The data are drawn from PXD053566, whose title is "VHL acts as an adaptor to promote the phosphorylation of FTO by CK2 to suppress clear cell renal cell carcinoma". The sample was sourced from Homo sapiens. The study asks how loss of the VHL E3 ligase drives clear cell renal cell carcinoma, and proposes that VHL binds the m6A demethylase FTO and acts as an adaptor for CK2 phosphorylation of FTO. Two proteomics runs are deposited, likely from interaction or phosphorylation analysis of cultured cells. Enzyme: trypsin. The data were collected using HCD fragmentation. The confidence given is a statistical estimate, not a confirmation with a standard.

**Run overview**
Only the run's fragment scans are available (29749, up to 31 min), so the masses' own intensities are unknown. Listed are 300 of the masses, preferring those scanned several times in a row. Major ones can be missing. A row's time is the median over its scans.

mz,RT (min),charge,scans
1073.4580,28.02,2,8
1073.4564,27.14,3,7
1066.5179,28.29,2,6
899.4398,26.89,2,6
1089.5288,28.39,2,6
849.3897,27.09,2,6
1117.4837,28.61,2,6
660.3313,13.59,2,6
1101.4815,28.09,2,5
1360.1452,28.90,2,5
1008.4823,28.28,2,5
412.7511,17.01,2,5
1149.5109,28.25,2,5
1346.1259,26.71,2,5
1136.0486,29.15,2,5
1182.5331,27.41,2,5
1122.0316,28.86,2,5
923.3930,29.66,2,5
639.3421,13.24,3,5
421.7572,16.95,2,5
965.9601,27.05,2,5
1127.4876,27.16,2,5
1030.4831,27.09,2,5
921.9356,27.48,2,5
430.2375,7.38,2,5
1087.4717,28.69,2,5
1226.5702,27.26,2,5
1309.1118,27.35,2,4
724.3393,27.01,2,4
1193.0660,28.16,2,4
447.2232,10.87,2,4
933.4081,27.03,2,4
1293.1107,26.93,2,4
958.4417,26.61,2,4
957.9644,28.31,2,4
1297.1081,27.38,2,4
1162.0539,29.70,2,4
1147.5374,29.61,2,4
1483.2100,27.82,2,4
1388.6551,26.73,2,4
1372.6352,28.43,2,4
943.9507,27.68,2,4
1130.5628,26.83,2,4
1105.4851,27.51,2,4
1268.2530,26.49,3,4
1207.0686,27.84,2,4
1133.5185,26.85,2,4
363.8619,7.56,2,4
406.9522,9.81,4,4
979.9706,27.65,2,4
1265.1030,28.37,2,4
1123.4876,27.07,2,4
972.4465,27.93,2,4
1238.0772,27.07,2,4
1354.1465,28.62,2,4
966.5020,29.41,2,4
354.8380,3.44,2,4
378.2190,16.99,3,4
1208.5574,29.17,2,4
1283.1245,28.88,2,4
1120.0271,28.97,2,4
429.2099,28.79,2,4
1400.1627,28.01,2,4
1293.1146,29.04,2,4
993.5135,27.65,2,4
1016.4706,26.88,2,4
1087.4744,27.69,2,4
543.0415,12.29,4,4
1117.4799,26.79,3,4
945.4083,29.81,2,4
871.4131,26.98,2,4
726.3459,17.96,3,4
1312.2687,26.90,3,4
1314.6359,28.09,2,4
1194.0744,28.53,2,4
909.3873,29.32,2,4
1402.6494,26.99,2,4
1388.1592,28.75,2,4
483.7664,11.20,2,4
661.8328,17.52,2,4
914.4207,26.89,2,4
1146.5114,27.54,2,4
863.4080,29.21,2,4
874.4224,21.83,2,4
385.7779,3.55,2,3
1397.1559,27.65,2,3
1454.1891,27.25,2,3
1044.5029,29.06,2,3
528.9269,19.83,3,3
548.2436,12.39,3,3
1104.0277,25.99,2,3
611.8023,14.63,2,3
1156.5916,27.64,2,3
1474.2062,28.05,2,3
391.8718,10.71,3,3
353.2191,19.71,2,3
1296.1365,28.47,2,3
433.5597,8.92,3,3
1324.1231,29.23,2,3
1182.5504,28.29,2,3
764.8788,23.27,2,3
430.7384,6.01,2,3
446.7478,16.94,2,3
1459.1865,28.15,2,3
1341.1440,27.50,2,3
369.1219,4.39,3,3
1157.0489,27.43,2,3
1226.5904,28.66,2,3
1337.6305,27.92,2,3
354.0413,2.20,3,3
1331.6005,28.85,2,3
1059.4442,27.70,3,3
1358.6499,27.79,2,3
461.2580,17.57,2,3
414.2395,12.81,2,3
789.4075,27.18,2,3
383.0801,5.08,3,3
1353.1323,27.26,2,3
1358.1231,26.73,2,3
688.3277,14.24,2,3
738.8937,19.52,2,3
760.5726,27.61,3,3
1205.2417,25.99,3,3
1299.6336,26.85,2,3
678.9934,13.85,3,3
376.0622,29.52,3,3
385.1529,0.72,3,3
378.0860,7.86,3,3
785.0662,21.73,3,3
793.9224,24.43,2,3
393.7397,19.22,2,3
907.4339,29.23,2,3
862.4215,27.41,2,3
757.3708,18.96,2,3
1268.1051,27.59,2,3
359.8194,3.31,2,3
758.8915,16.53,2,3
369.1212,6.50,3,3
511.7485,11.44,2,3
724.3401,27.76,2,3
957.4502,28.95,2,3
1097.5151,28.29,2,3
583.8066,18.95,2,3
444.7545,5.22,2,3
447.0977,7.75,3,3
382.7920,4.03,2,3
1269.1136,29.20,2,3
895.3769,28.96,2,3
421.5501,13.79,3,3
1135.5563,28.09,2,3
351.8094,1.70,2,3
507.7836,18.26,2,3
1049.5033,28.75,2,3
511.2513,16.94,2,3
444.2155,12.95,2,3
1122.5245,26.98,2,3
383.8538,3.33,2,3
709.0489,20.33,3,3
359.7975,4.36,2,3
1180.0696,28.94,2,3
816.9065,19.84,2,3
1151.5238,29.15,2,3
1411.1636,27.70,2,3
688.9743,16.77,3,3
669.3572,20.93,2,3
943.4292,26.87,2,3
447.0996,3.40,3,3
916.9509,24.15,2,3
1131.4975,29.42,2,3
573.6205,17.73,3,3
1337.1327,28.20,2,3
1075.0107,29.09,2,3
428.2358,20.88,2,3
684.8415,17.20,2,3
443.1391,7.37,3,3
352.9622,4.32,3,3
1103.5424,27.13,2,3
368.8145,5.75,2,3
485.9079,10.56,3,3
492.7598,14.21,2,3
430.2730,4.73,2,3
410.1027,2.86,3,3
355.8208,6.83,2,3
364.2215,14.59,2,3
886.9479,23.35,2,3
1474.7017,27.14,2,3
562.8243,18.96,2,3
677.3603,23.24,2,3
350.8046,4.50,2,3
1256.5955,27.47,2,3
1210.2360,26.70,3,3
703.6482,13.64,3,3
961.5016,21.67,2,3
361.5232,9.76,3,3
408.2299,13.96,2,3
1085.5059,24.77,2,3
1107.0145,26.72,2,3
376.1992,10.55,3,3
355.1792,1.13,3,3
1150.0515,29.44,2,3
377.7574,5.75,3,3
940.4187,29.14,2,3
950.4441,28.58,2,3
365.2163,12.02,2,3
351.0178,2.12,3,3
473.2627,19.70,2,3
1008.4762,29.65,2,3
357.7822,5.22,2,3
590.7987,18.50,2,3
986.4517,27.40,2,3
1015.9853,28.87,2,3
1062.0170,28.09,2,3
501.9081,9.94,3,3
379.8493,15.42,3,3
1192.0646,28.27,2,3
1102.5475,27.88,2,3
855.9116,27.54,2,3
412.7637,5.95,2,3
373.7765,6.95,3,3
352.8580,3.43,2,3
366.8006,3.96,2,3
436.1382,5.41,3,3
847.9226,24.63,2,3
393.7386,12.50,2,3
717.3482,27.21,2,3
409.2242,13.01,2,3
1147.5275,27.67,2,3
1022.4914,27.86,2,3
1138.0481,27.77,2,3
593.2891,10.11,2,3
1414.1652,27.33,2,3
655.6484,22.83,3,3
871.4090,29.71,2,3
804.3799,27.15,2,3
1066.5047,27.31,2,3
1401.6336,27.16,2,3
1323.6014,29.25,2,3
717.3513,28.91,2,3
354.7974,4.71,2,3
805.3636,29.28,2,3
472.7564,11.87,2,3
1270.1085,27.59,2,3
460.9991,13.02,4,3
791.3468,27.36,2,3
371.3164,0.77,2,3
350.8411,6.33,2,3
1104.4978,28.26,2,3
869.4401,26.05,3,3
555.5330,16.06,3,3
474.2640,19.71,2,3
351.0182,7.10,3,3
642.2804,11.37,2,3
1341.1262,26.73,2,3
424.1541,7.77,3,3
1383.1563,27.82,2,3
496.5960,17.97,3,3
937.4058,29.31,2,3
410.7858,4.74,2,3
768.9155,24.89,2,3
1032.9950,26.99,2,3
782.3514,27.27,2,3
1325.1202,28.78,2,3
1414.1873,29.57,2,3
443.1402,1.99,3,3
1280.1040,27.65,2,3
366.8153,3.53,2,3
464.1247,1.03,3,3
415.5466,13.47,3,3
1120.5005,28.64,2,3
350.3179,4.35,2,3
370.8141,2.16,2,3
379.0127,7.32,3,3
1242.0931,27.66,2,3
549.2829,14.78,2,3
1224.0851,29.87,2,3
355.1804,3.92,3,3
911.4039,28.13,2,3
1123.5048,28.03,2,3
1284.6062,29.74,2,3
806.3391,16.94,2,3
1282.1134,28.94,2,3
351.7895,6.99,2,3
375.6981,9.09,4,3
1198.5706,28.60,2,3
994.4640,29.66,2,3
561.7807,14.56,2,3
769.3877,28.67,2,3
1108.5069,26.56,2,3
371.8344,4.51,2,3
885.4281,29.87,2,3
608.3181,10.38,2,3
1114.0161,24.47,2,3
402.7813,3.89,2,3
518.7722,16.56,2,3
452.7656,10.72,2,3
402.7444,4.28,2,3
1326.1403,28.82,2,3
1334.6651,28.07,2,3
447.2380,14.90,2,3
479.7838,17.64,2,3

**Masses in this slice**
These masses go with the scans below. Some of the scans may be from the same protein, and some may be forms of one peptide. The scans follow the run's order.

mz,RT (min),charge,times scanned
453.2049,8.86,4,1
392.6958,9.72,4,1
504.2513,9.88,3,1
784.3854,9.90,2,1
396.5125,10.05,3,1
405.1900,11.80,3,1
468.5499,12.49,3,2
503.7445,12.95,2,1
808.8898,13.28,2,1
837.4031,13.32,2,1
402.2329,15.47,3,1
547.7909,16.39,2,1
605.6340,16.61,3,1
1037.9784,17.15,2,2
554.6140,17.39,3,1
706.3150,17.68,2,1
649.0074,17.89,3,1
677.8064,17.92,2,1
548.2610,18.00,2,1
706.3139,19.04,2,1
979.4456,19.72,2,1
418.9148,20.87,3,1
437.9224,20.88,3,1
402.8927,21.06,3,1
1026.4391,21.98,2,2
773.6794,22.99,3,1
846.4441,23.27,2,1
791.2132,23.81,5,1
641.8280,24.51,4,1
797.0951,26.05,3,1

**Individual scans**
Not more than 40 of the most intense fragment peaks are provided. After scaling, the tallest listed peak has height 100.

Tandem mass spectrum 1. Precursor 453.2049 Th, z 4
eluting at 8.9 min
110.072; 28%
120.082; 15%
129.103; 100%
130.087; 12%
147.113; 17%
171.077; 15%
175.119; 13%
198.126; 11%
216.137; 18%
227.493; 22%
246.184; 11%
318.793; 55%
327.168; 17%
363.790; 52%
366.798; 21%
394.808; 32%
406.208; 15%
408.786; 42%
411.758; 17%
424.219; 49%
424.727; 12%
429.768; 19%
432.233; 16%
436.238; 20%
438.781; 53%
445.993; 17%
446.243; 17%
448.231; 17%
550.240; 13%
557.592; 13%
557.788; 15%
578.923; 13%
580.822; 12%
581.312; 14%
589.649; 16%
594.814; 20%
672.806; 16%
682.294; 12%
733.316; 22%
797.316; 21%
Candidates: {"ESKPPD(+57.02)SSKDEC(+57.02)M(+15.99)VK": "35%", "something else": "65%"}
Protein: Serotransferrin (TF, Q29443, Bos taurus), a common contaminant, if the peptide is right
Assignments: 129.103 (y1-H2O); 130.087 (y1-NH3); 147.113 (y1); 246.184 (y2); 327.168 (b3-H2O); 424.219 (b4-H2O); 550.240 (y9++); 682.294 (y5); 733.316 (y12++); 797.316 (y6)

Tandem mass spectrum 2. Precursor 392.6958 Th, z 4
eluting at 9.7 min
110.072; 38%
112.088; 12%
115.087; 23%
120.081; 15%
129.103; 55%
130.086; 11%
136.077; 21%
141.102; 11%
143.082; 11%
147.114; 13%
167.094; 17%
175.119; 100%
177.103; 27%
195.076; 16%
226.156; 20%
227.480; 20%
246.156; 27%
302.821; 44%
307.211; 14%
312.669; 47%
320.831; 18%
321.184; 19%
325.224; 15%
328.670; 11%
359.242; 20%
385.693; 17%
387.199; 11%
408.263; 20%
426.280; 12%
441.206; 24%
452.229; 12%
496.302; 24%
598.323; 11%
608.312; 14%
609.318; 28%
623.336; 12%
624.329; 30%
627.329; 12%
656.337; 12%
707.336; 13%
Candidates: unidentified

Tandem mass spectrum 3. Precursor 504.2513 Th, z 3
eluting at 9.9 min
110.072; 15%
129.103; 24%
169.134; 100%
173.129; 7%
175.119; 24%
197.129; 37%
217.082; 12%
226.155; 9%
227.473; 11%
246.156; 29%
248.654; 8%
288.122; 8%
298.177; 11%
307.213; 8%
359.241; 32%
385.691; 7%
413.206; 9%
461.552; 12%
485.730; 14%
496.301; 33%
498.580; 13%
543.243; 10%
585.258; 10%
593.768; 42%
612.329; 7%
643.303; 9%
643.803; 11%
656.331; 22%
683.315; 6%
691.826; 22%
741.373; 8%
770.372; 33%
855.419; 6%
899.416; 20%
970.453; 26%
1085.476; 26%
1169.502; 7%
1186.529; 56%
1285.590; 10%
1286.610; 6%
Candidates: {"KPVTDAENC(+57.02)HLAR": "99%"}
Protein: Serotransferrin (TF, Q29443, Bos taurus), a common contaminant
Assignments: 110.072 (immonium H); 169.134 (int(PV-CO)); 175.119 (y1); 197.129 (int(PV)); 217.082 (int(TD)); 226.155 (b2); 246.156 (y2); 248.654 (y4++); 298.177 (int(PVT)); 307.213 (b3-H2O); 359.241 (y3); 385.691 (y6++); 413.206 (int(PVTD)); 461.552 (y12+++); 485.730 (y8++); 496.301 (y4); 498.580 (parent-NH3+++); 543.243 (y9++); 585.258 (y10-NH3++); 593.768 (y10++); 643.303 (y11++); 643.803 (y11++ 13C); 656.331 (y5); 683.315 (y12-NH3++); 691.826 (y12++); 741.373 (b7); 770.372 (y6); 855.419 (b8); 899.416 (y7); 970.453 (y8); 1085.476 (y9); 1169.502 (y10-NH3); 1186.529 (y10); 1285.590 (y11)

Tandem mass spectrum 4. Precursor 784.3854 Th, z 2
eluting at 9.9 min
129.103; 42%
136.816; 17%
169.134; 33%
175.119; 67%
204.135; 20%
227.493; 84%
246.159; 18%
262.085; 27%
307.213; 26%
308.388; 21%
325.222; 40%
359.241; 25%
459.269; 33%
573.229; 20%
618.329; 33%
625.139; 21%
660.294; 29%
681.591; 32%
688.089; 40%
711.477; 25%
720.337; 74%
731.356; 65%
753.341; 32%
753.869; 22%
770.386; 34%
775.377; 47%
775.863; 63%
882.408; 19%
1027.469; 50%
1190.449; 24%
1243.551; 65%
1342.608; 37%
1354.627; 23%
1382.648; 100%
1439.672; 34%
Relative to scan 3, this peptide measures about 57.02 Da heavier. The peaks in common include scan 3's y1, y2, y3 and y6. Shifted by that mass, divided by the ion's charge: that scan's y8 to 1027.469, y10 to 1243.551, y11 to 1342.608, y12++ to 720.337.
Candidates: {"KPVTDAE(+57.02)NC(+57.02)HLAR": "70%", "something else": "30%"}
Protein: Serotransferrin (TF, Q29443, Bos taurus), a common contaminant, if the peptide is right
Assignments: 175.119 (y1); 246.159 (y2); 307.213 (b3-H2O); 325.222 (b3); 359.241 (y3); 720.337 (y12++); 753.341 (y6-NH3); 770.386 (y6); 775.377 (parent-H2O++); 775.863 (parent-NH3++); 1027.469 (y8); 1243.551 (y10); 1342.608 (y11); 1439.672 (y12)

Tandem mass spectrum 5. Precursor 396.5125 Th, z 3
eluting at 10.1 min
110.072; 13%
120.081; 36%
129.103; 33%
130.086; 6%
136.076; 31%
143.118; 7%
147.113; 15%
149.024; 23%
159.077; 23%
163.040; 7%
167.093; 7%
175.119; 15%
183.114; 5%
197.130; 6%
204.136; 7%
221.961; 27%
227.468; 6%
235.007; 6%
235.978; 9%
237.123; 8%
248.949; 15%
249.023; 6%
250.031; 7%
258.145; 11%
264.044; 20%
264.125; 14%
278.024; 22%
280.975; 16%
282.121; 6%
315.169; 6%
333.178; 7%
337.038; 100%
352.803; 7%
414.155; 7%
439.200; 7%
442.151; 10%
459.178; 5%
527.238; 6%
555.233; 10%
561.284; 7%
Candidates: {"FYGD(+57.02)EEKDK": "10%", "FYGDEEKD(+57.02)K": "10%", "FYGDEE(+57.02)KDK": "5%", "FYGDE(+57.02)EKDK": "5%", "something else": "70%"}
The site of the modification is ambiguous.
Protein: Calreticulin (CALR, P27797), if the peptide is right
Assignments (first sequence): 120.081 (immonium F); 129.103 (y1-H2O); 130.086 (y1-NH3); 136.076 (immonium Y); 147.113 (y1); 439.200 (y7++)

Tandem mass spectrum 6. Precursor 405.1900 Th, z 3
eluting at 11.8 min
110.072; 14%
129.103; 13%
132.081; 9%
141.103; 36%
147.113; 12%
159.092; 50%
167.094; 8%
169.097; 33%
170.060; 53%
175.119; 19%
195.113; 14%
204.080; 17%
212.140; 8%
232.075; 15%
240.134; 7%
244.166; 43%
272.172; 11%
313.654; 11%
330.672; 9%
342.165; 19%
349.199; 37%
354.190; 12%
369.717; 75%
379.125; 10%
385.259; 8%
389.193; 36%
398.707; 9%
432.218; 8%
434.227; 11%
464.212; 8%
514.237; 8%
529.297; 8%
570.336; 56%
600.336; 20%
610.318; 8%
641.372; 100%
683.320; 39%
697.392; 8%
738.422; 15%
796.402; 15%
Candidates: {"WC(+57.02)AIGH(+57.02)QER": "70%", "something else": "30%"}
Protein: Serotransferrin (TF, Q29443, Bos taurus), a common contaminant, if the peptide is right
Assignments: 110.072 (immonium H); 159.092 (immonium W); 175.119 (y1); 313.654 (y4++); 342.165 (y5++); 398.707 (y6++); 432.218 (y3); 434.227 (y7++); 514.237 (y8++); 683.320 (y5); 796.402 (y6)

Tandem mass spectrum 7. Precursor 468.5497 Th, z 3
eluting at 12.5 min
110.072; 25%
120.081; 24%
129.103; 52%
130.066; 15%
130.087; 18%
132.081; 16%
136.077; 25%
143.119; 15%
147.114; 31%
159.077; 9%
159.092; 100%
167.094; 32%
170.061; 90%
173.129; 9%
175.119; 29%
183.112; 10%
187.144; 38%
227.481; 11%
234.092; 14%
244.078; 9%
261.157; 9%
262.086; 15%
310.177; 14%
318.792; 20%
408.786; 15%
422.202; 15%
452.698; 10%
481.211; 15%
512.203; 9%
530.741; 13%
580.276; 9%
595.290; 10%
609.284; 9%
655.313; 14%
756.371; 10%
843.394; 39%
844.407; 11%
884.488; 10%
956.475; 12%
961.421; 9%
Candidates: {"WC(+57.02)TISTH(+57.02)EANK": "45%", "WC(+57.02)TISTHE(+57.02)ANK": "30%", "something else": "25%"}
The site of the modification is ambiguous.
Protein: Serotransferrin (TF, Q29443, Bos taurus), a common contaminant, if the peptide is right
Assignments (first sequence): 110.072 (immonium H); 129.103 (y1-H2O); 130.087 (y1-NH3); 147.114 (y1); 159.092 (immonium W); 261.157 (y2); 422.202 (y7++); 609.284 (y10++); 655.313 (y5); 756.371 (y6); 843.394 (y7); 956.475 (y8)

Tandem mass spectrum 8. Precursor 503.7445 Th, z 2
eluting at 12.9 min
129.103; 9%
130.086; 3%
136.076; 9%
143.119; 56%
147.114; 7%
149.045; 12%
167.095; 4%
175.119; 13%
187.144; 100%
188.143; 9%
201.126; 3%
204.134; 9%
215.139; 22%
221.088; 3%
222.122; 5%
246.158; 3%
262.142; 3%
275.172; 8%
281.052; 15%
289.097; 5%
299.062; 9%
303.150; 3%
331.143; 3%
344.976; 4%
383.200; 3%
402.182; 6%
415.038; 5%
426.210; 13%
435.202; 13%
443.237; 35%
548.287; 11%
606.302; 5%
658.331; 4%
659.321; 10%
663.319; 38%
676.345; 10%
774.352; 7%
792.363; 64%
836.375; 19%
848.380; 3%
Candidates: {"(+57.02)-LC(+57.02)QLC(+57.02)AGK": "85%", "something else": "15%"}
Protein: Serotransferrin (TF, Q29443, Bos taurus), a common contaminant
Assignments: 129.103 (y1-H2O); 130.086 (y1-NH3); 143.119 (a1); 147.114 (y1); 204.134 (y2); 275.172 (y3); 289.097 (int(C(+57.02)AG)); 303.150 (a2); 331.143 (b2); 402.182 (int(C(+57.02)QL)); 435.202 (y4); 548.287 (y5); 659.321 (y6-NH3); 676.345 (y6); 836.375 (y7)

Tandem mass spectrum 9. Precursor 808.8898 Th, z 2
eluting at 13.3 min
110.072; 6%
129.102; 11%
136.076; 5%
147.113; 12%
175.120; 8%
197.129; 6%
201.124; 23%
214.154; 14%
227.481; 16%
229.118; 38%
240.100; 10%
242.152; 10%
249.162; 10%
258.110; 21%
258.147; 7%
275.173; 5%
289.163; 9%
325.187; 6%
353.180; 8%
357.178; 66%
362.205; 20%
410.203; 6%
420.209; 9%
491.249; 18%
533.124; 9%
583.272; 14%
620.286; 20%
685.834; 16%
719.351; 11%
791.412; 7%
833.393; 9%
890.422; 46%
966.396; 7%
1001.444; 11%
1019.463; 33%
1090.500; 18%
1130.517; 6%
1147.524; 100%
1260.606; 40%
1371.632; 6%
Candidates: {"VEQLGAEGNVEESQK": "99%"}
Protein: Putative RNA-binding protein Luc7-like 2 (LUC7L2, Q9Y383)
Assignments: 129.102 (y1-H2O); 147.113 (y1); 201.124 (a2); 214.154 (int(QL-CO)); 229.118 (b2); 242.152 (int(QL)); 258.110 (int(EQ)); 258.147 (y2-NH3); 275.173 (y2); 357.178 (b3); 362.205 (y3); 491.249 (y4); 620.286 (y5); 685.834 (y13-H2O++); 719.351 (y6); 833.393 (y7); 890.422 (y8); 1001.444 (y9-H2O); 1019.463 (y9); 1090.500 (y10); 1147.524 (y11); 1260.606 (y12); 1371.632 (y13-NH3)

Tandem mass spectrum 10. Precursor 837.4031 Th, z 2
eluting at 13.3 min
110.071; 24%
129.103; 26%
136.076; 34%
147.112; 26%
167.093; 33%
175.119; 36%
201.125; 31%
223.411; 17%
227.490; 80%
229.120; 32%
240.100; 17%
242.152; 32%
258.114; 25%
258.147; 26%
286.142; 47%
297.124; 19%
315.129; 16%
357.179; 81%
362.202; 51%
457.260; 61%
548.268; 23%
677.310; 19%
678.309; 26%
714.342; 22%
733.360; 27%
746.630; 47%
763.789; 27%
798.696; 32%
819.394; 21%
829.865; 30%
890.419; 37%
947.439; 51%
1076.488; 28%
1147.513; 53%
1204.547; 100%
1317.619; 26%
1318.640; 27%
Against scan 9, this peptide measures about 57.03 Da heavier. Recurring here: that scan's b2, b3, y1 and y3. Moved by the same mass: that scan's y4 to 548.268, y5 to 677.310, y7 to 890.419, y8 to 947.439, y9 to 1076.488.
Candidates: {"VEQLGAEGNVEE(+57.02)SQK": "70%", "something else": "30%"}
Protein: Putative RNA-binding protein Luc7-like 2 (LUC7L2, Q9Y383), if the peptide is right
Assignments: 129.103 (y1-H2O); 147.112 (y1); 201.125 (a2); 229.120 (b2); 242.152 (int(QL)); 258.147 (y2-NH3); 315.129 (int(GAEG)); 357.179 (b3); 362.202 (y3); 548.268 (y4); 677.310 (y5); 714.342 (y13-H2O++); 890.419 (y7); 947.439 (y8); 1076.488 (y9); 1147.513 (y10); 1204.547 (y11); 1317.619 (y12)

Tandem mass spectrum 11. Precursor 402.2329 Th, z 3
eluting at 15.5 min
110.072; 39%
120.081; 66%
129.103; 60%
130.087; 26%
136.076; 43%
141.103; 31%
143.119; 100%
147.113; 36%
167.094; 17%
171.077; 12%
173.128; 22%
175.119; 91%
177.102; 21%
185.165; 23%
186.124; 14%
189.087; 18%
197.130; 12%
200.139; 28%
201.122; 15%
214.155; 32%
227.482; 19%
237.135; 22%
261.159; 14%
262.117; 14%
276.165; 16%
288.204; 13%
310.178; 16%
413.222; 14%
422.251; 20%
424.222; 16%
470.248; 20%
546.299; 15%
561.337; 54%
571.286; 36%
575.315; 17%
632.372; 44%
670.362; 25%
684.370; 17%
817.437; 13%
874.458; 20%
Candidates: {"KVH(+57.02)VIFNYK": "40%", "(+57.02)-KVHVIFNYK": "30%", "K(+57.02)VHVIFNYK": "20%"}
The site of the modification is ambiguous.
Protein: Calreticulin (CALR, P27797)
Assignments (first sequence): 110.072 (immonium H); 120.081 (immonium F); 129.103 (y1-H2O); 130.087 (y1-NH3); 136.076 (immonium Y); 147.113 (y1); 261.159 (b4++); 310.178 (y2); 422.251 (b3); 424.222 (y3); 571.286 (y4); 684.370 (y5)

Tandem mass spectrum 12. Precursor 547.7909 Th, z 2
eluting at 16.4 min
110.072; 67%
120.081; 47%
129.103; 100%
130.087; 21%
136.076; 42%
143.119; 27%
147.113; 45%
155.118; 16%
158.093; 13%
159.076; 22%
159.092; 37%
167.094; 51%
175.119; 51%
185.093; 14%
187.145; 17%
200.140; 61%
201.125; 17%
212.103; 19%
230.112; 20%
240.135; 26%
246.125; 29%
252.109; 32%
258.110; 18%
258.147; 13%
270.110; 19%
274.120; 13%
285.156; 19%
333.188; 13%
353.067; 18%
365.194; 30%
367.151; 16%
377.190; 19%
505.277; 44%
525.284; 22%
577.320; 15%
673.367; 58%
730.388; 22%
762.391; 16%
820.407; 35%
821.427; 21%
Candidates: {"H(+57.02)GIPTAQWK": "30%", "(+57.02)-HGIPTAQWK": "15%", "something else": "55%"}
The site of the modification is ambiguous.
Protein: Trifunctional purine biosynthetic protein adenosine-3 (GART, P22102), if the peptide is right
Assignments (first sequence): 110.072 (immonium H); 129.103 (y1-H2O); 130.087 (y1-NH3); 147.113 (y1); 159.092 (immonium W); 167.094 (a1); 252.109 (b2); 333.188 (y2); 365.194 (b3); 730.388 (y6); 762.391 (b7)

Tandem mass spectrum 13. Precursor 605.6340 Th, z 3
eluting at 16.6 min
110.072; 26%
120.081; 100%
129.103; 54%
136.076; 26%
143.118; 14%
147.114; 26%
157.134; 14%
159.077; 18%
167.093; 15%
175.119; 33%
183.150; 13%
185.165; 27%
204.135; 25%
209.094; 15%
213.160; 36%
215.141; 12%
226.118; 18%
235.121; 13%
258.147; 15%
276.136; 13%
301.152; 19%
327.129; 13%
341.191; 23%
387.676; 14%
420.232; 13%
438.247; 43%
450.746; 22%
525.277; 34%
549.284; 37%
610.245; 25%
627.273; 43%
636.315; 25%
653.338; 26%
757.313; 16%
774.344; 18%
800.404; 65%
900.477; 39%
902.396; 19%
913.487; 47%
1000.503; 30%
Candidates: {"(+57.02)-DKPDNFQLFQSPHGK": "40%", "D(+57.02)KPDNFQLFQSPHGK": "25%", "something else": "35%"}
The site of the modification is ambiguous.
Protein: Serotransferrin (TF, Q29443, Bos taurus), a common contaminant, if the peptide is right
Assignments (first sequence): 110.072 (immonium H); 120.081 (immonium F); 129.103 (y1-H2O); 147.114 (y1); 204.135 (y2); 235.121 (int(PH)); 276.136 (int(FQ)); 301.152 (b2); 327.129 (int(PDN)); 341.191 (y3); 387.676 (b6++); 438.247 (y4); 525.277 (y5); 610.245 (b5-NH3); 627.273 (b5); 636.315 (y6-NH3); 653.338 (y6); 757.313 (b6-NH3); 774.344 (b6); 800.404 (y7); 902.396 (b7); 913.487 (y8)

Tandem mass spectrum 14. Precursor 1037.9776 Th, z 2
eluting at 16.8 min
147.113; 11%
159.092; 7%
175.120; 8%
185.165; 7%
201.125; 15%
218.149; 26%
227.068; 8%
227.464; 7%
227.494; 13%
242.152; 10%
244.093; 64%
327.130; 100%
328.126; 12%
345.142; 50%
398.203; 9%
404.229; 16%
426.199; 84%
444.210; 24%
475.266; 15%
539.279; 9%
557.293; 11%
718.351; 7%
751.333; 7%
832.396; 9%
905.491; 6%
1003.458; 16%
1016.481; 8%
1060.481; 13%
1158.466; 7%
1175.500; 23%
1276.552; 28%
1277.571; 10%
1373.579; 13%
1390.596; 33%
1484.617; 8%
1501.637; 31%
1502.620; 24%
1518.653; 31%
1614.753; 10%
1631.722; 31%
Candidates: {"DQTVIQNTD(+57.02)GNNNEAWAK": "65%", "something else": "35%"}
Protein: Serotransferrin (TF, Q29443, Bos taurus), a common contaminant, if the peptide is right
Assignments: 147.113 (y1); 159.092 (immonium W); 201.125 (y2-NH3); 218.149 (y2); 227.068 (b2-NH3); 244.093 (b2); 327.130 (b3-H2O); 345.142 (b3); 404.229 (y3); 426.199 (b4-H2O); 444.210 (b4); 475.266 (y4); 539.279 (b5-H2O); 557.293 (b5); 718.351 (y6); 832.396 (y7); 1003.458 (y9); 1175.500 (y10); 1276.552 (y11); 1373.579 (y12-NH3); 1390.596 (y12); 1501.637 (y13-NH3); 1518.653 (y13); 1631.722 (y14)

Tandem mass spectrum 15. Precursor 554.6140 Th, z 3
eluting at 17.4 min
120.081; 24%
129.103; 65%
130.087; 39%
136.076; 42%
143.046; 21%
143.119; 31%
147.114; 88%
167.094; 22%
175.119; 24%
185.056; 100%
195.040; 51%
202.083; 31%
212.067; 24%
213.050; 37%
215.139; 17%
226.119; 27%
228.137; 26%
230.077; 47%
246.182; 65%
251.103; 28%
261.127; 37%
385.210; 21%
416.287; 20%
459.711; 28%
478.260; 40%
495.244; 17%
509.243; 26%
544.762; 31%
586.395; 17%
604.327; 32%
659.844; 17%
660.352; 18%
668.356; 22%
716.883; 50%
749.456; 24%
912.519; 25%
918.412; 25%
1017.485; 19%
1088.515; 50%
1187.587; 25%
Candidates: {"DNPQTH(+57.02)YYAVAVVK": "75%", "something else": "25%"}
Protein: Serotransferrin (TF, Q29443, Bos taurus), a common contaminant, if the peptide is right
Assignments: 129.103 (y1-H2O); 130.087 (y1-NH3); 136.076 (immonium Y); 147.114 (y1); 202.083 (a2); 212.067 (b2-H2O); 213.050 (b2-NH3); 226.119 (int(PQ)); 230.077 (b2); 246.182 (y2); 416.287 (y4); 478.260 (y12+++); 586.395 (y6); 604.327 (y10++); 659.844 (y11-NH3++); 668.356 (y11++); 716.883 (y12++); 749.456 (y7); 912.519 (y8)

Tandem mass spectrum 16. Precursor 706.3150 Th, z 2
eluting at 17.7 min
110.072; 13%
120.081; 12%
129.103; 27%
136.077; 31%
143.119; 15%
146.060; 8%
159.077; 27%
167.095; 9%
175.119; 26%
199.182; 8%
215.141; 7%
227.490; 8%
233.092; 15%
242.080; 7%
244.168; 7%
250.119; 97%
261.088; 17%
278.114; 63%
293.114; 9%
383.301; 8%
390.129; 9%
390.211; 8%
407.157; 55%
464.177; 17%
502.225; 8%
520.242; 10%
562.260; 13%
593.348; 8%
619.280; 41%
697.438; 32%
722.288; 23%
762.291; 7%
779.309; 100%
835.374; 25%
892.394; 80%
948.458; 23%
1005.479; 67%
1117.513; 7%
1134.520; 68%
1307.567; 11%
Candidates: {"NYELLC(+57.02)GD(+57.02)NTR": "90%"}
Protein: Serotransferrin (TF, Q29443, Bos taurus), a common contaminant
Assignments: 136.077 (immonium Y); 175.119 (y1); 250.119 (a2); 261.088 (b2-NH3); 278.114 (b2); 293.114 (int(YE)); 390.129 (b3-NH3); 390.211 (y3); 407.157 (b3); 502.225 (b4-H2O); 520.242 (b4); 562.260 (y4); 619.280 (y5); 762.291 (y6-NH3); 779.309 (y6); 892.394 (y7); 1005.479 (y8); 1134.520 (y9)

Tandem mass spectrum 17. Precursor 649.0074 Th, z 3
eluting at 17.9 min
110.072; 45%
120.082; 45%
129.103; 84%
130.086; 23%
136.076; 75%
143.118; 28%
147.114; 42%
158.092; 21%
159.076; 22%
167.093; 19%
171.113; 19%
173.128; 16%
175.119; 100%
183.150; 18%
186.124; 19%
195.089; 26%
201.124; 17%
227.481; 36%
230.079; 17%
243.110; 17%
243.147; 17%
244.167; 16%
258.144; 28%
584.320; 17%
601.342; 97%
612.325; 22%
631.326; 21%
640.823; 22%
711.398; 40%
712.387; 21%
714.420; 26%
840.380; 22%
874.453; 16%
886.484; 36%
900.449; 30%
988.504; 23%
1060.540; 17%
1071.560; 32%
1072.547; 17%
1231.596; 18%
Candidates: {"VRPC(+57.02)VVYGGAD(+57.02)IGQQIR": "90%"}
Protein: ATP-dependent RNA helicase DDX3X (DDX3X, O00571) (or a close relative)
Assignments: 136.076 (immonium Y); 143.118 (int(IG-CO)); 158.092 (y1-NH3); 171.113 (int(IG)); 175.119 (y1); 584.320 (y5-NH3); 601.342 (y5); 612.325 (b5); 711.398 (b6); 714.420 (y6); 874.453 (b7); 886.484 (y7); 988.504 (b9); 1071.560 (y10); 1231.596 (b11)

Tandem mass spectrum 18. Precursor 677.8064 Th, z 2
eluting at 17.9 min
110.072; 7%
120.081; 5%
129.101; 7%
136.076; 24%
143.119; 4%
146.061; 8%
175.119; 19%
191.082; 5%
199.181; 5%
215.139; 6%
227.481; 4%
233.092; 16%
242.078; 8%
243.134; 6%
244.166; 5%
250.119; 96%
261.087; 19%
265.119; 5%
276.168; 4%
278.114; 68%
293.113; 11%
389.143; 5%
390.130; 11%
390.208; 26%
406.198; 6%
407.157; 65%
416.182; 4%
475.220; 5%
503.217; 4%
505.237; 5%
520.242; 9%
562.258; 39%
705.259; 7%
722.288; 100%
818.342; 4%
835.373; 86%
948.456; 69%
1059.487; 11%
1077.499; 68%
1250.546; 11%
Relative to scan 16, the neutral mass is about 57.02 Da lighter. Shared peaks include scan 16's b2, b3, b4, y1 and y3. Moved by the same mass: that scan's y4 to 505.237, y5 to 562.258, y6 to 722.288, y7 to 835.373, y8 to 948.456.
Candidates: {"NYELLC(+57.02)GDNTR": "99%"}
Protein: Serotransferrin (TF, Q29443, Bos taurus), a common contaminant
Assignments: 136.076 (immonium Y); 175.119 (y1); 215.139 (int(EL-CO)); 243.134 (int(EL)); 250.119 (a2); 261.087 (b2-NH3); 265.119 (int(YE-CO)); 276.168 (y2); 278.114 (b2); 293.113 (int(YE)); 389.143 (b3-H2O); 390.130 (b3-NH3); 390.208 (y3); 406.198 (int(YEL)); 407.157 (b3); 503.217 (b4-NH3); 505.237 (y4); 520.242 (b4); 562.258 (y5); 705.259 (y6-NH3); 722.288 (y6); 818.342 (y7-NH3); 835.373 (y7); 948.456 (y8); 1059.487 (y9-H2O); 1077.499 (y9)

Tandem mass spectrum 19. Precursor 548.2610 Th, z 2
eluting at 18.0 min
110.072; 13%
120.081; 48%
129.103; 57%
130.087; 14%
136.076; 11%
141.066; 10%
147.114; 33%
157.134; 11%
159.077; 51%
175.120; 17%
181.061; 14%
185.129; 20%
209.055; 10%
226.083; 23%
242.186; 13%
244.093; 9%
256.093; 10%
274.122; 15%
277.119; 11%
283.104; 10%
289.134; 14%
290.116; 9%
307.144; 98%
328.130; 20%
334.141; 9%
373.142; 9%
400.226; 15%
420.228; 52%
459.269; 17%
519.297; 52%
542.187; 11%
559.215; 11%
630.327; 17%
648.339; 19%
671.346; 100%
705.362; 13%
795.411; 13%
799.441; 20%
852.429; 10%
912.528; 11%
Candidates: {"ENFE(+57.02)VLC(+57.02)K": "35%", "(+57.02)-ENFEVLC(+57.02)K": "25%", "E(+57.02)NFEVLC(+57.02)K": "10%", "something else": "30%"}
The site of the modification is ambiguous.
Protein: Serotransferrin (TF, Q29443, Bos taurus), a common contaminant, if the peptide is right
Assignments (first sequence): 120.081 (immonium F); 129.103 (y1-H2O); 130.087 (y1-NH3); 147.114 (y1); 226.083 (b2-H2O); 244.093 (b2); 274.122 (int(LC(+57.02))); 289.134 (y2-H2O); 290.116 (y2-NH3); 307.144 (y2); 334.141 (int(FE(+57.02))); 420.228 (y3); 519.297 (y4); 559.215 (b4-H2O); 705.362 (y5); 852.429 (y6)

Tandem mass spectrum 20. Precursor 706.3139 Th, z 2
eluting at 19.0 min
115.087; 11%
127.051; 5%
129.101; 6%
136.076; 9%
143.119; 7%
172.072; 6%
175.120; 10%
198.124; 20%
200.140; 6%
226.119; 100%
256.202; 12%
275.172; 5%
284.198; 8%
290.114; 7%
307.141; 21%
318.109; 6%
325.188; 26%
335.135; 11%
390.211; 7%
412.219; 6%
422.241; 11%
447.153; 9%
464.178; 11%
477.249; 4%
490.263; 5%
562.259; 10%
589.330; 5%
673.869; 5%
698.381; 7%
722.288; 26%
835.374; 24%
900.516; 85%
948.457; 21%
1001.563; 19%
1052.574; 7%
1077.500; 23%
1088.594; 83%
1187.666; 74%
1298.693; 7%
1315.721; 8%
Against scan 18, this peptide measures about 57.01 Da heavier. Shared peaks include scan 18's y1, y3, y5, y6, y7, y8 and y9. Shifted by that mass: that scan's b2 to 335.135, b3 to 464.178.
Candidates: {"(+57.02)-NYELLC(+57.02)GDNTR": "75%", "something else": "25%"}
Protein: Serotransferrin (TF, Q29443, Bos taurus), a common contaminant, if the peptide is right
Assignments: 136.076 (immonium Y); 172.072 (b1); 175.120 (y1); 307.141 (a2); 318.109 (b2-NH3); 335.135 (b2); 390.211 (y3); 447.153 (b3-NH3); 464.178 (b3); 562.259 (y5); 722.288 (y6); 835.374 (y7); 948.457 (y8); 1077.500 (y9)

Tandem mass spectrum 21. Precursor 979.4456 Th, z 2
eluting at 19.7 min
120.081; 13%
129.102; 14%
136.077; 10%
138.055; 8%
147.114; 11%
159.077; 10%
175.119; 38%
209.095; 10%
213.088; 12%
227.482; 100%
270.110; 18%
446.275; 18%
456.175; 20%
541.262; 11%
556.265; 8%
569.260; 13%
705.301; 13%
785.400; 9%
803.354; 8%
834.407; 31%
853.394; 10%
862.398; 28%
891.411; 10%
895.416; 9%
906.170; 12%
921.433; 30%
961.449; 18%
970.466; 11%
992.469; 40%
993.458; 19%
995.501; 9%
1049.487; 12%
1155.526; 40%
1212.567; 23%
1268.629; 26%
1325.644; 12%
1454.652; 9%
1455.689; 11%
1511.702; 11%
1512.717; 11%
Candidates: {"FSPDGE(+57.02)LYASGSEDGTLR": "65%", "FSPD(+57.02)GELYASGSEDGTLR": "5%", "something else": "30%"}
The site of the modification is ambiguous.
Protein: Serine-threonine kinase receptor-associated protein (STRAP, Q9Y3F4), if the peptide is right
Assignments (first sequence): 120.081 (immonium F); 136.077 (immonium Y); 159.077 (int(AS)); 175.119 (y1); 213.088 (int(PD)); 270.110 (int(PDG)); 446.275 (y4); 456.175 (int(PDGE(+57.02))); 569.260 (y11-H2O++); 803.354 (b7); 834.407 (y8); 853.394 (y16-H2O++); 862.398 (y16++); 921.433 (y9); 992.469 (y10); 1155.526 (y11); 1268.629 (y12); 1454.652 (y13); 1511.702 (y14); 1512.717 (y14 13C)

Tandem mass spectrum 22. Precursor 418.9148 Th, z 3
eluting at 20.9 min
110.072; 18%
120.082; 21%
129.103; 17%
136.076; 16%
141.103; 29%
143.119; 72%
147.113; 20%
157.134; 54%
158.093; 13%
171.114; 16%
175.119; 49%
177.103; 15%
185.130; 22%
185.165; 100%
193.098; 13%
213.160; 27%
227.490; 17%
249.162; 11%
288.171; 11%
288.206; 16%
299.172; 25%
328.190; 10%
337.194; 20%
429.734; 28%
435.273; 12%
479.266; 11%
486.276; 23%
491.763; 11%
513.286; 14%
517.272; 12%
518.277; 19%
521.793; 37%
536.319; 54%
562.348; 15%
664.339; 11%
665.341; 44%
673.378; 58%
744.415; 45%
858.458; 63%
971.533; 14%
Candidates: {"IVALNAHTFLR": "99%"}
Protein: rRNA 2'-O-methyltransferase fibrillarin (FBL, P22087) (or a close relative)
Assignments: 110.072 (immonium H); 120.082 (immonium F); 143.119 (int(VA-CO)); 157.134 (int(AL-CO)); 158.093 (y1-NH3); 171.114 (int(VA)); 175.119 (y1); 185.130 (int(AL)); 185.165 (a2); 213.160 (b2); 288.206 (y2); 299.172 (int(ALN)); 328.190 (y5-H2O++); 337.194 (y5++); 429.734 (y7++); 435.273 (y3); 486.276 (y8++); 513.286 (y9-NH3++); 521.793 (y9++); 536.319 (y4); 673.378 (y5); 744.415 (y6); 858.458 (y7); 971.533 (y8)

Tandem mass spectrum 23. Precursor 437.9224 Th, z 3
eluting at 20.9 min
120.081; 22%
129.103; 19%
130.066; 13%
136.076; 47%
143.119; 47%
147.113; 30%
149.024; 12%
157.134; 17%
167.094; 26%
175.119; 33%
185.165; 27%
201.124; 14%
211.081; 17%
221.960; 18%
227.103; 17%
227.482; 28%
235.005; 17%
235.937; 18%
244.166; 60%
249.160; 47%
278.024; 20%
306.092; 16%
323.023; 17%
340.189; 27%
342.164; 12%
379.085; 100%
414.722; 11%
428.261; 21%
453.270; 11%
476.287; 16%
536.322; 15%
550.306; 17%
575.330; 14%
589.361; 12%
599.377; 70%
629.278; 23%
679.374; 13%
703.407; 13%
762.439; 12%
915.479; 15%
Candidates: {"IVALNAH(+57.02)TFLR": "40%", "something else": "60%"}
Protein: rRNA 2'-O-methyltransferase fibrillarin (FBL, P22087) (or a close relative), if the peptide is right
Assignments: 120.081 (immonium F); 175.119 (y1); 185.165 (a2); 536.322 (y4); 550.306 (y9++); 915.479 (y7)

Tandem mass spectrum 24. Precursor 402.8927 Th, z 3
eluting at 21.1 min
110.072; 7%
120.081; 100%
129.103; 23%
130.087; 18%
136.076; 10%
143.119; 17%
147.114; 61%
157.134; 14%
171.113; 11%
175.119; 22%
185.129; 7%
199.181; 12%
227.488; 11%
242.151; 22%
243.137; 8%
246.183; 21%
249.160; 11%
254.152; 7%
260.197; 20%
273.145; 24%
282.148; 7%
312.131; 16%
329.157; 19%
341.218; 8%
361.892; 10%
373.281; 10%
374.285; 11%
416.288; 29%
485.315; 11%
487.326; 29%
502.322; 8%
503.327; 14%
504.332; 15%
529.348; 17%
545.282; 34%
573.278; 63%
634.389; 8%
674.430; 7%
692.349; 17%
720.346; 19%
Candidates: {"(+57.02)-DRPFFAGLVK": "50%", "D(+57.02)RPFFAGLVK": "25%", "something else": "25%"}
The site of the modification is ambiguous.
Protein: Nucleoside diphosphate kinase A (NME1, P15531) (or a close relative), if the peptide is right
Assignments (first sequence): 120.081 (immonium F); 129.103 (y1-H2O); 130.087 (y1-NH3); 143.119 (int(GL-CO)); 147.114 (y1); 171.113 (int(GL)); 242.151 (int(AGL)); 246.183 (y2); 312.131 (b2-NH3); 329.157 (b2); 341.218 (int(AGLV)); 416.288 (y4); 487.326 (y5); 545.282 (a4); 573.278 (b4); 634.389 (y6); 692.349 (a5); 720.346 (b5)

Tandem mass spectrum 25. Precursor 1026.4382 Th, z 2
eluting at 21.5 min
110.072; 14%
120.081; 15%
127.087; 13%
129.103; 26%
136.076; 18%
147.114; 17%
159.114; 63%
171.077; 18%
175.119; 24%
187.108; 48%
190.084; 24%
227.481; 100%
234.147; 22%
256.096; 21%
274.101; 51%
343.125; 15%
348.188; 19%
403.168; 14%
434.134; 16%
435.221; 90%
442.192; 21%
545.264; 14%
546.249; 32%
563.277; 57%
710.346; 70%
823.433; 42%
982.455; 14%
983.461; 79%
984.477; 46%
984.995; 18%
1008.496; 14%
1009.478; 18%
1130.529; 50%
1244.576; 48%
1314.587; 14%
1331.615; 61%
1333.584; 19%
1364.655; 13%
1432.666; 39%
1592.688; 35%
Candidates: {"SVTD(+57.02)C(+57.02)TSNFC(+57.02)LFQSNSK": "70%", "something else": "30%"}
Protein: Serotransferrin (TF, Q29443, Bos taurus), a common contaminant, if the peptide is right
Assignments: 120.081 (immonium F); 129.103 (y1-H2O); 147.114 (y1); 159.114 (a2); 187.108 (b2); 234.147 (y2); 348.188 (y3); 434.134 (int(TD(+57.02)C(+57.02))); 435.221 (y4); 442.192 (b4-H2O); 545.264 (y5-H2O); 546.249 (y5-NH3); 563.277 (y5); 710.346 (y6); 823.433 (y7); 983.461 (y8); 1130.529 (y9); 1244.576 (y10); 1314.587 (y11-NH3); 1331.615 (y11); 1432.666 (y12); 1592.688 (y13)

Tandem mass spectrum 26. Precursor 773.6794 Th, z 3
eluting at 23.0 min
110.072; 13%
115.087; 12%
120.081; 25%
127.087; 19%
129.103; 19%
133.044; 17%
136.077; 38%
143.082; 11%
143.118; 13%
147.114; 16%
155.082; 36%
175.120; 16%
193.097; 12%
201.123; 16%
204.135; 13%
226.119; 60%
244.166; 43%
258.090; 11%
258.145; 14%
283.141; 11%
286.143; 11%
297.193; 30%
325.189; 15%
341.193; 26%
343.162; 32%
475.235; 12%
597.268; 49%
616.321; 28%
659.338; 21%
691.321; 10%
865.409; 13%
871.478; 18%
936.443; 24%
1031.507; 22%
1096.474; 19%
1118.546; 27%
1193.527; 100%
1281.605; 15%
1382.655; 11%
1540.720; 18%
Candidates: {"AAANFFSASC(+57.02)VPC(+57.02)AD(+57.02)QSSFPK": "35%", "something else": "65%"}
Protein: Serotransferrin (TF, Q29443, Bos taurus), a common contaminant, if the peptide is right
Assignments: 115.087 (a2); 120.081 (immonium F); 129.103 (y1-H2O); 133.044 (immonium C(cam)); 143.082 (b2); 147.114 (y1); 244.166 (y2); 475.235 (b5); 597.268 (y10++); 691.321 (b7-H2O); 865.409 (y7); 936.443 (y8); 1096.474 (y9); 1193.527 (y10)

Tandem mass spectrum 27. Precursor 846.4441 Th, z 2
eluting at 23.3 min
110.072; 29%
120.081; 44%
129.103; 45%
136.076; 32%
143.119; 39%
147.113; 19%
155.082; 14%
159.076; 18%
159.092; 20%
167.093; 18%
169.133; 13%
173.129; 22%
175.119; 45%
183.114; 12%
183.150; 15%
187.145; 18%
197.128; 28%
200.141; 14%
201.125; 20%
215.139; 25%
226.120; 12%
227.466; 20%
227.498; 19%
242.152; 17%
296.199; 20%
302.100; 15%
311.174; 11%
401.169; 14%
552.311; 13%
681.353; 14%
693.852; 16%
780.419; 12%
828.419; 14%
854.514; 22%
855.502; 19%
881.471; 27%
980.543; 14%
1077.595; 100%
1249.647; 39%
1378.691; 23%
Candidates: {"LTVED(+57.02)PVTVEYITR": "75%", "something else": "25%"}
Protein: Proteasome subunit alpha type-7 (PSMA7, O14818) (or a close relative), if the peptide is right
Assignments: 136.076 (immonium Y); 173.129 (int(TV-CO)); 175.119 (y1); 183.114 (int(TV-H2O)); 187.145 (a2); 197.128 (b2-H2O); 201.125 (int(TV)); 215.139 (b2); 296.199 (b3-H2O); 302.100 (int(ED(+57.02))); 401.169 (int(VED(+57.02))); 552.311 (y4); 681.353 (y5); 780.419 (y6); 881.471 (y7); 980.543 (y8); 1077.595 (y9); 1249.647 (y10); 1378.691 (y11)

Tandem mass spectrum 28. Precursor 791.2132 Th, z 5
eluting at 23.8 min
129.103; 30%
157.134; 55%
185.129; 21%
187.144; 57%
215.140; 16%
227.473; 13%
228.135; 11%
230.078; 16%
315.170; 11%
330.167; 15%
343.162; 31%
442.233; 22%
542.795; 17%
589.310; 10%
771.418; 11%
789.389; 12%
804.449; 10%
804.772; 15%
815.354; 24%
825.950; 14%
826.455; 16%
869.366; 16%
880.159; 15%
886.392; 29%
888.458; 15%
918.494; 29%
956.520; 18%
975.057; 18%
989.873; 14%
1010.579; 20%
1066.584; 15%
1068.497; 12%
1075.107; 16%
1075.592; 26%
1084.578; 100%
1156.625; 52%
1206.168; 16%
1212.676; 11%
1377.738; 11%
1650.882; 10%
Candidates: {"AISNNEADAVTLDGGLVYEAGLKPNNLKPVVAEFHGTK": "90%"}
Protein: Serotransferrin (TF, Q29443, Bos taurus), a common contaminant
Assignments: 129.103 (y1-H2O); 157.134 (a2); 185.129 (b2); 187.144 (int(TL-CO)); 215.140 (int(TL)); 228.135 (int(NL)); 230.078 (int(DGG)); 330.167 (int(TLD)); 343.162 (int(LDGG)); 542.795 (y10++); 589.310 (y5); 771.418 (y21+++); 789.389 (y7); 804.449 (y22+++); 815.354 (b8); 825.950 (y15++); 826.455 (y15++ 13C); 869.366 (b9-NH3); 880.159 (y25+++); 886.392 (b9); 888.458 (y8); 918.494 (y26+++); 975.057 (y18++); 989.873 (y28+++); 1010.579 (y19++); 1066.584 (y10-H2O); 1068.497 (b11-H2O); 1075.107 (y20++); 1084.578 (y10); 1156.625 (y21++); 1206.168 (y22++); 1212.676 (y11); 1650.882 (y15)

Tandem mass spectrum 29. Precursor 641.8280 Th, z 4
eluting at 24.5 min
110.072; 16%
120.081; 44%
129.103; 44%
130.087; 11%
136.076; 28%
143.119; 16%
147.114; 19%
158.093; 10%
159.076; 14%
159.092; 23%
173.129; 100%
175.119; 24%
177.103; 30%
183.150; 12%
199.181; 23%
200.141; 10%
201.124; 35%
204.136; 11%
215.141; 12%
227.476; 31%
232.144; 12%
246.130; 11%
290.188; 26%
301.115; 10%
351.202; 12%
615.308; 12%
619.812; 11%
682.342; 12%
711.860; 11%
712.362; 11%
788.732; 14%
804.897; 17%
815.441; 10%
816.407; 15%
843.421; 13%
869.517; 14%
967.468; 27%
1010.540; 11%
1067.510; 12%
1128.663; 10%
Candidates: {"TVGGKED(+57.02)VIWELLNHAQEHFGK": "15%", "(+57.02)-TVGGKEDVIWELLNHAQEHFGK": "10%", "TVGGKE(+57.02)DVIWELLNHAQEHFGK": "10%", "something else": "65%"}
The site of the modification is ambiguous.
Protein: Serotransferrin (TF, Q29443, Bos taurus), a common contaminant, if the peptide is right
Assignments (first sequence): 110.072 (immonium H); 120.081 (immonium F); 129.103 (y1-H2O); 130.087 (y1-NH3); 147.114 (y1); 159.092 (immonium W); 173.129 (a2); 201.124 (b2); 204.136 (y2); 351.202 (y3); 711.860 (y12++); 712.362 (y12++ 13C); 788.732 (y20+++); 804.897 (y13++); 816.407 (y7); 843.421 (b8); 1067.510 (y9)

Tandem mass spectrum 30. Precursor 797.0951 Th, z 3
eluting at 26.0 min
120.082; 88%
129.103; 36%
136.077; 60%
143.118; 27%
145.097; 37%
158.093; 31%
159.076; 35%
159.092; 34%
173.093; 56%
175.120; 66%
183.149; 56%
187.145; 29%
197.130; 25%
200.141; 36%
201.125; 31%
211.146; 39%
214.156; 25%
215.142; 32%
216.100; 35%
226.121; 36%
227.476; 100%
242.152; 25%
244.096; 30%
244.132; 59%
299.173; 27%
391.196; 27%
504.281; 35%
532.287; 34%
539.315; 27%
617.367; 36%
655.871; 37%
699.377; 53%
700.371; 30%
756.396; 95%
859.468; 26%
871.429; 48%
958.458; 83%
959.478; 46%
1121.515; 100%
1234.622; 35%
Candidates: {"TAAFLLPILSQIYSDGPGE(+57.02)ALR": "65%", "something else": "35%"}
Protein: ATP-dependent RNA helicase DDX3X (DDX3X, O00571), if the peptide is right
Assignments: 120.082 (immonium F); 136.077 (immonium Y); 145.097 (a2); 158.093 (y1-NH3); 173.093 (b2); 175.120 (y1); 201.125 (int(LS)); 226.121 (b3-H2O); 244.132 (b3); 391.196 (b4); 504.281 (b5); 539.315 (int(PILSQ)); 617.367 (b6); 699.377 (y6); 756.396 (y7); 871.429 (y8); 958.458 (y9); 1121.515 (y10); 1234.622 (y11)

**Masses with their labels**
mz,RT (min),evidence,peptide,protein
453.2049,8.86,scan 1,ESKPPD(+57.02)SSKDEC(+57.02)M(+15.99)VK (only a guess),"TF of Bos taurus, a contaminant, if the peptide is right"
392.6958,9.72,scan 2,not assigned,-
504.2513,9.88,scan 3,KPVTDAENC(+57.02)HLAR,"TF of Bos taurus, a contaminant"
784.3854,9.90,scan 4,KPVTDAE(+57.02)NC(+57.02)HLAR (uncertain),"TF of Bos taurus, a contaminant, if the peptide is right"
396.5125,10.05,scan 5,FYGD(+57.02)EEKDK (only a guess),"CALR, if the peptide is right"
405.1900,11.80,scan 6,WC(+57.02)AIGH(+57.02)QER (uncertain),"TF of Bos taurus, a contaminant, if the peptide is right"
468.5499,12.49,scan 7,WC(+57.02)TISTH(+57.02)EANK (only a guess),"TF of Bos taurus, a contaminant, if the peptide is right"
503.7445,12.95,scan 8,(+57.02)-LC(+57.02)QLC(+57.02)AGK,"TF of Bos taurus, a contaminant"
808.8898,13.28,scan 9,VEQLGAEGNVEESQK,LUC7L2
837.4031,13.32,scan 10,VEQLGAEGNVEE(+57.02)SQK (uncertain),"LUC7L2, if the peptide is right"
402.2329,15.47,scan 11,KVH(+57.02)VIFNYK (site uncertain),CALR
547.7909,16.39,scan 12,H(+57.02)GIPTAQWK (only a guess),"GART, if the peptide is right"
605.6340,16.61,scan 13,(+57.02)-DKPDNFQLFQSPHGK (only a guess),"TF of Bos taurus, a contaminant, if the peptide is right"
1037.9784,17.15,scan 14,DQTVIQNTD(+57.02)GNNNEAWAK (uncertain),"TF of Bos taurus, a contaminant, if the peptide is right"
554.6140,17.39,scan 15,DNPQTH(+57.02)YYAVAVVK (uncertain),"TF of Bos taurus, a contaminant, if the peptide is right"
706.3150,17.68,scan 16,NYELLC(+57.02)GD(+57.02)NTR,"TF of Bos taurus, a contaminant"
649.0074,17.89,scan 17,VRPC(+57.02)VVYGGAD(+57.02)IGQQIR,DDX3X (or a close relative)
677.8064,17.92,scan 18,NYELLC(+57.02)GDNTR,"TF of Bos taurus, a contaminant"
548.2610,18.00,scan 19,ENFE(+57.02)VLC(+57.02)K (only a guess),"TF of Bos taurus, a contaminant, if the peptide is right"
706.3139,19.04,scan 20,(+57.02)-NYELLC(+57.02)GDNTR (uncertain),"TF of Bos taurus, a contaminant, if the peptide is right"
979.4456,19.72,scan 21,FSPDGE(+57.02)LYASGSEDGTLR (uncertain),"STRAP, if the peptide is right"
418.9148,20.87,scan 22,IVALNAHTFLR,FBL (or a close relative)
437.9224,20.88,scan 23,IVALNAH(+57.02)TFLR (only a guess),"FBL (or a close relative), if the peptide is right"
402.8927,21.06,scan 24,(+57.02)-DRPFFAGLVK (uncertain),"NME1 (or a close relative), if the peptide is right"
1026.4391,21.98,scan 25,SVTD(+57.02)C(+57.02)TSNFC(+57.02)LFQSNSK (uncertain),"TF of Bos taurus, a contaminant, if the peptide is right"
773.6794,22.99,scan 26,AAANFFSASC(+57.02)VPC(+57.02)AD(+57.02)QSSFPK (only a guess),"TF of Bos taurus, a contaminant, if the peptide is right"
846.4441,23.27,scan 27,LTVED(+57.02)PVTVEYITR (uncertain),"PSMA7 (or a close relative), if the peptide is right"
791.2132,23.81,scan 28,AISNNEADAVTLDGGLVYEAGLKPNNLKPVVAEFHGTK,"TF of Bos taurus, a contaminant"
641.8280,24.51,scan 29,TVGGKED(+57.02)VIWELLNHAQEHFGK (only a guess),"TF of Bos taurus, a contaminant, if the peptide is right"
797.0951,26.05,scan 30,TAAFLLPILSQIYSDGPGE(+57.02)ALR (uncertain),"DDX3X, if the peptide is right"

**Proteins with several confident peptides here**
- Scans 3, 8, 16, 18 and 28: 4 peptides of Serotransferrin (TF, Q29443, Bos taurus), a common contaminant. These scans cover residues 69-106, 188-195, 245-255 and 595-607 of its 704 residues. Scans 1, 4, 6, 7, 13, 14, 15, 19, 20, 25, 26 and 29 may belong here too.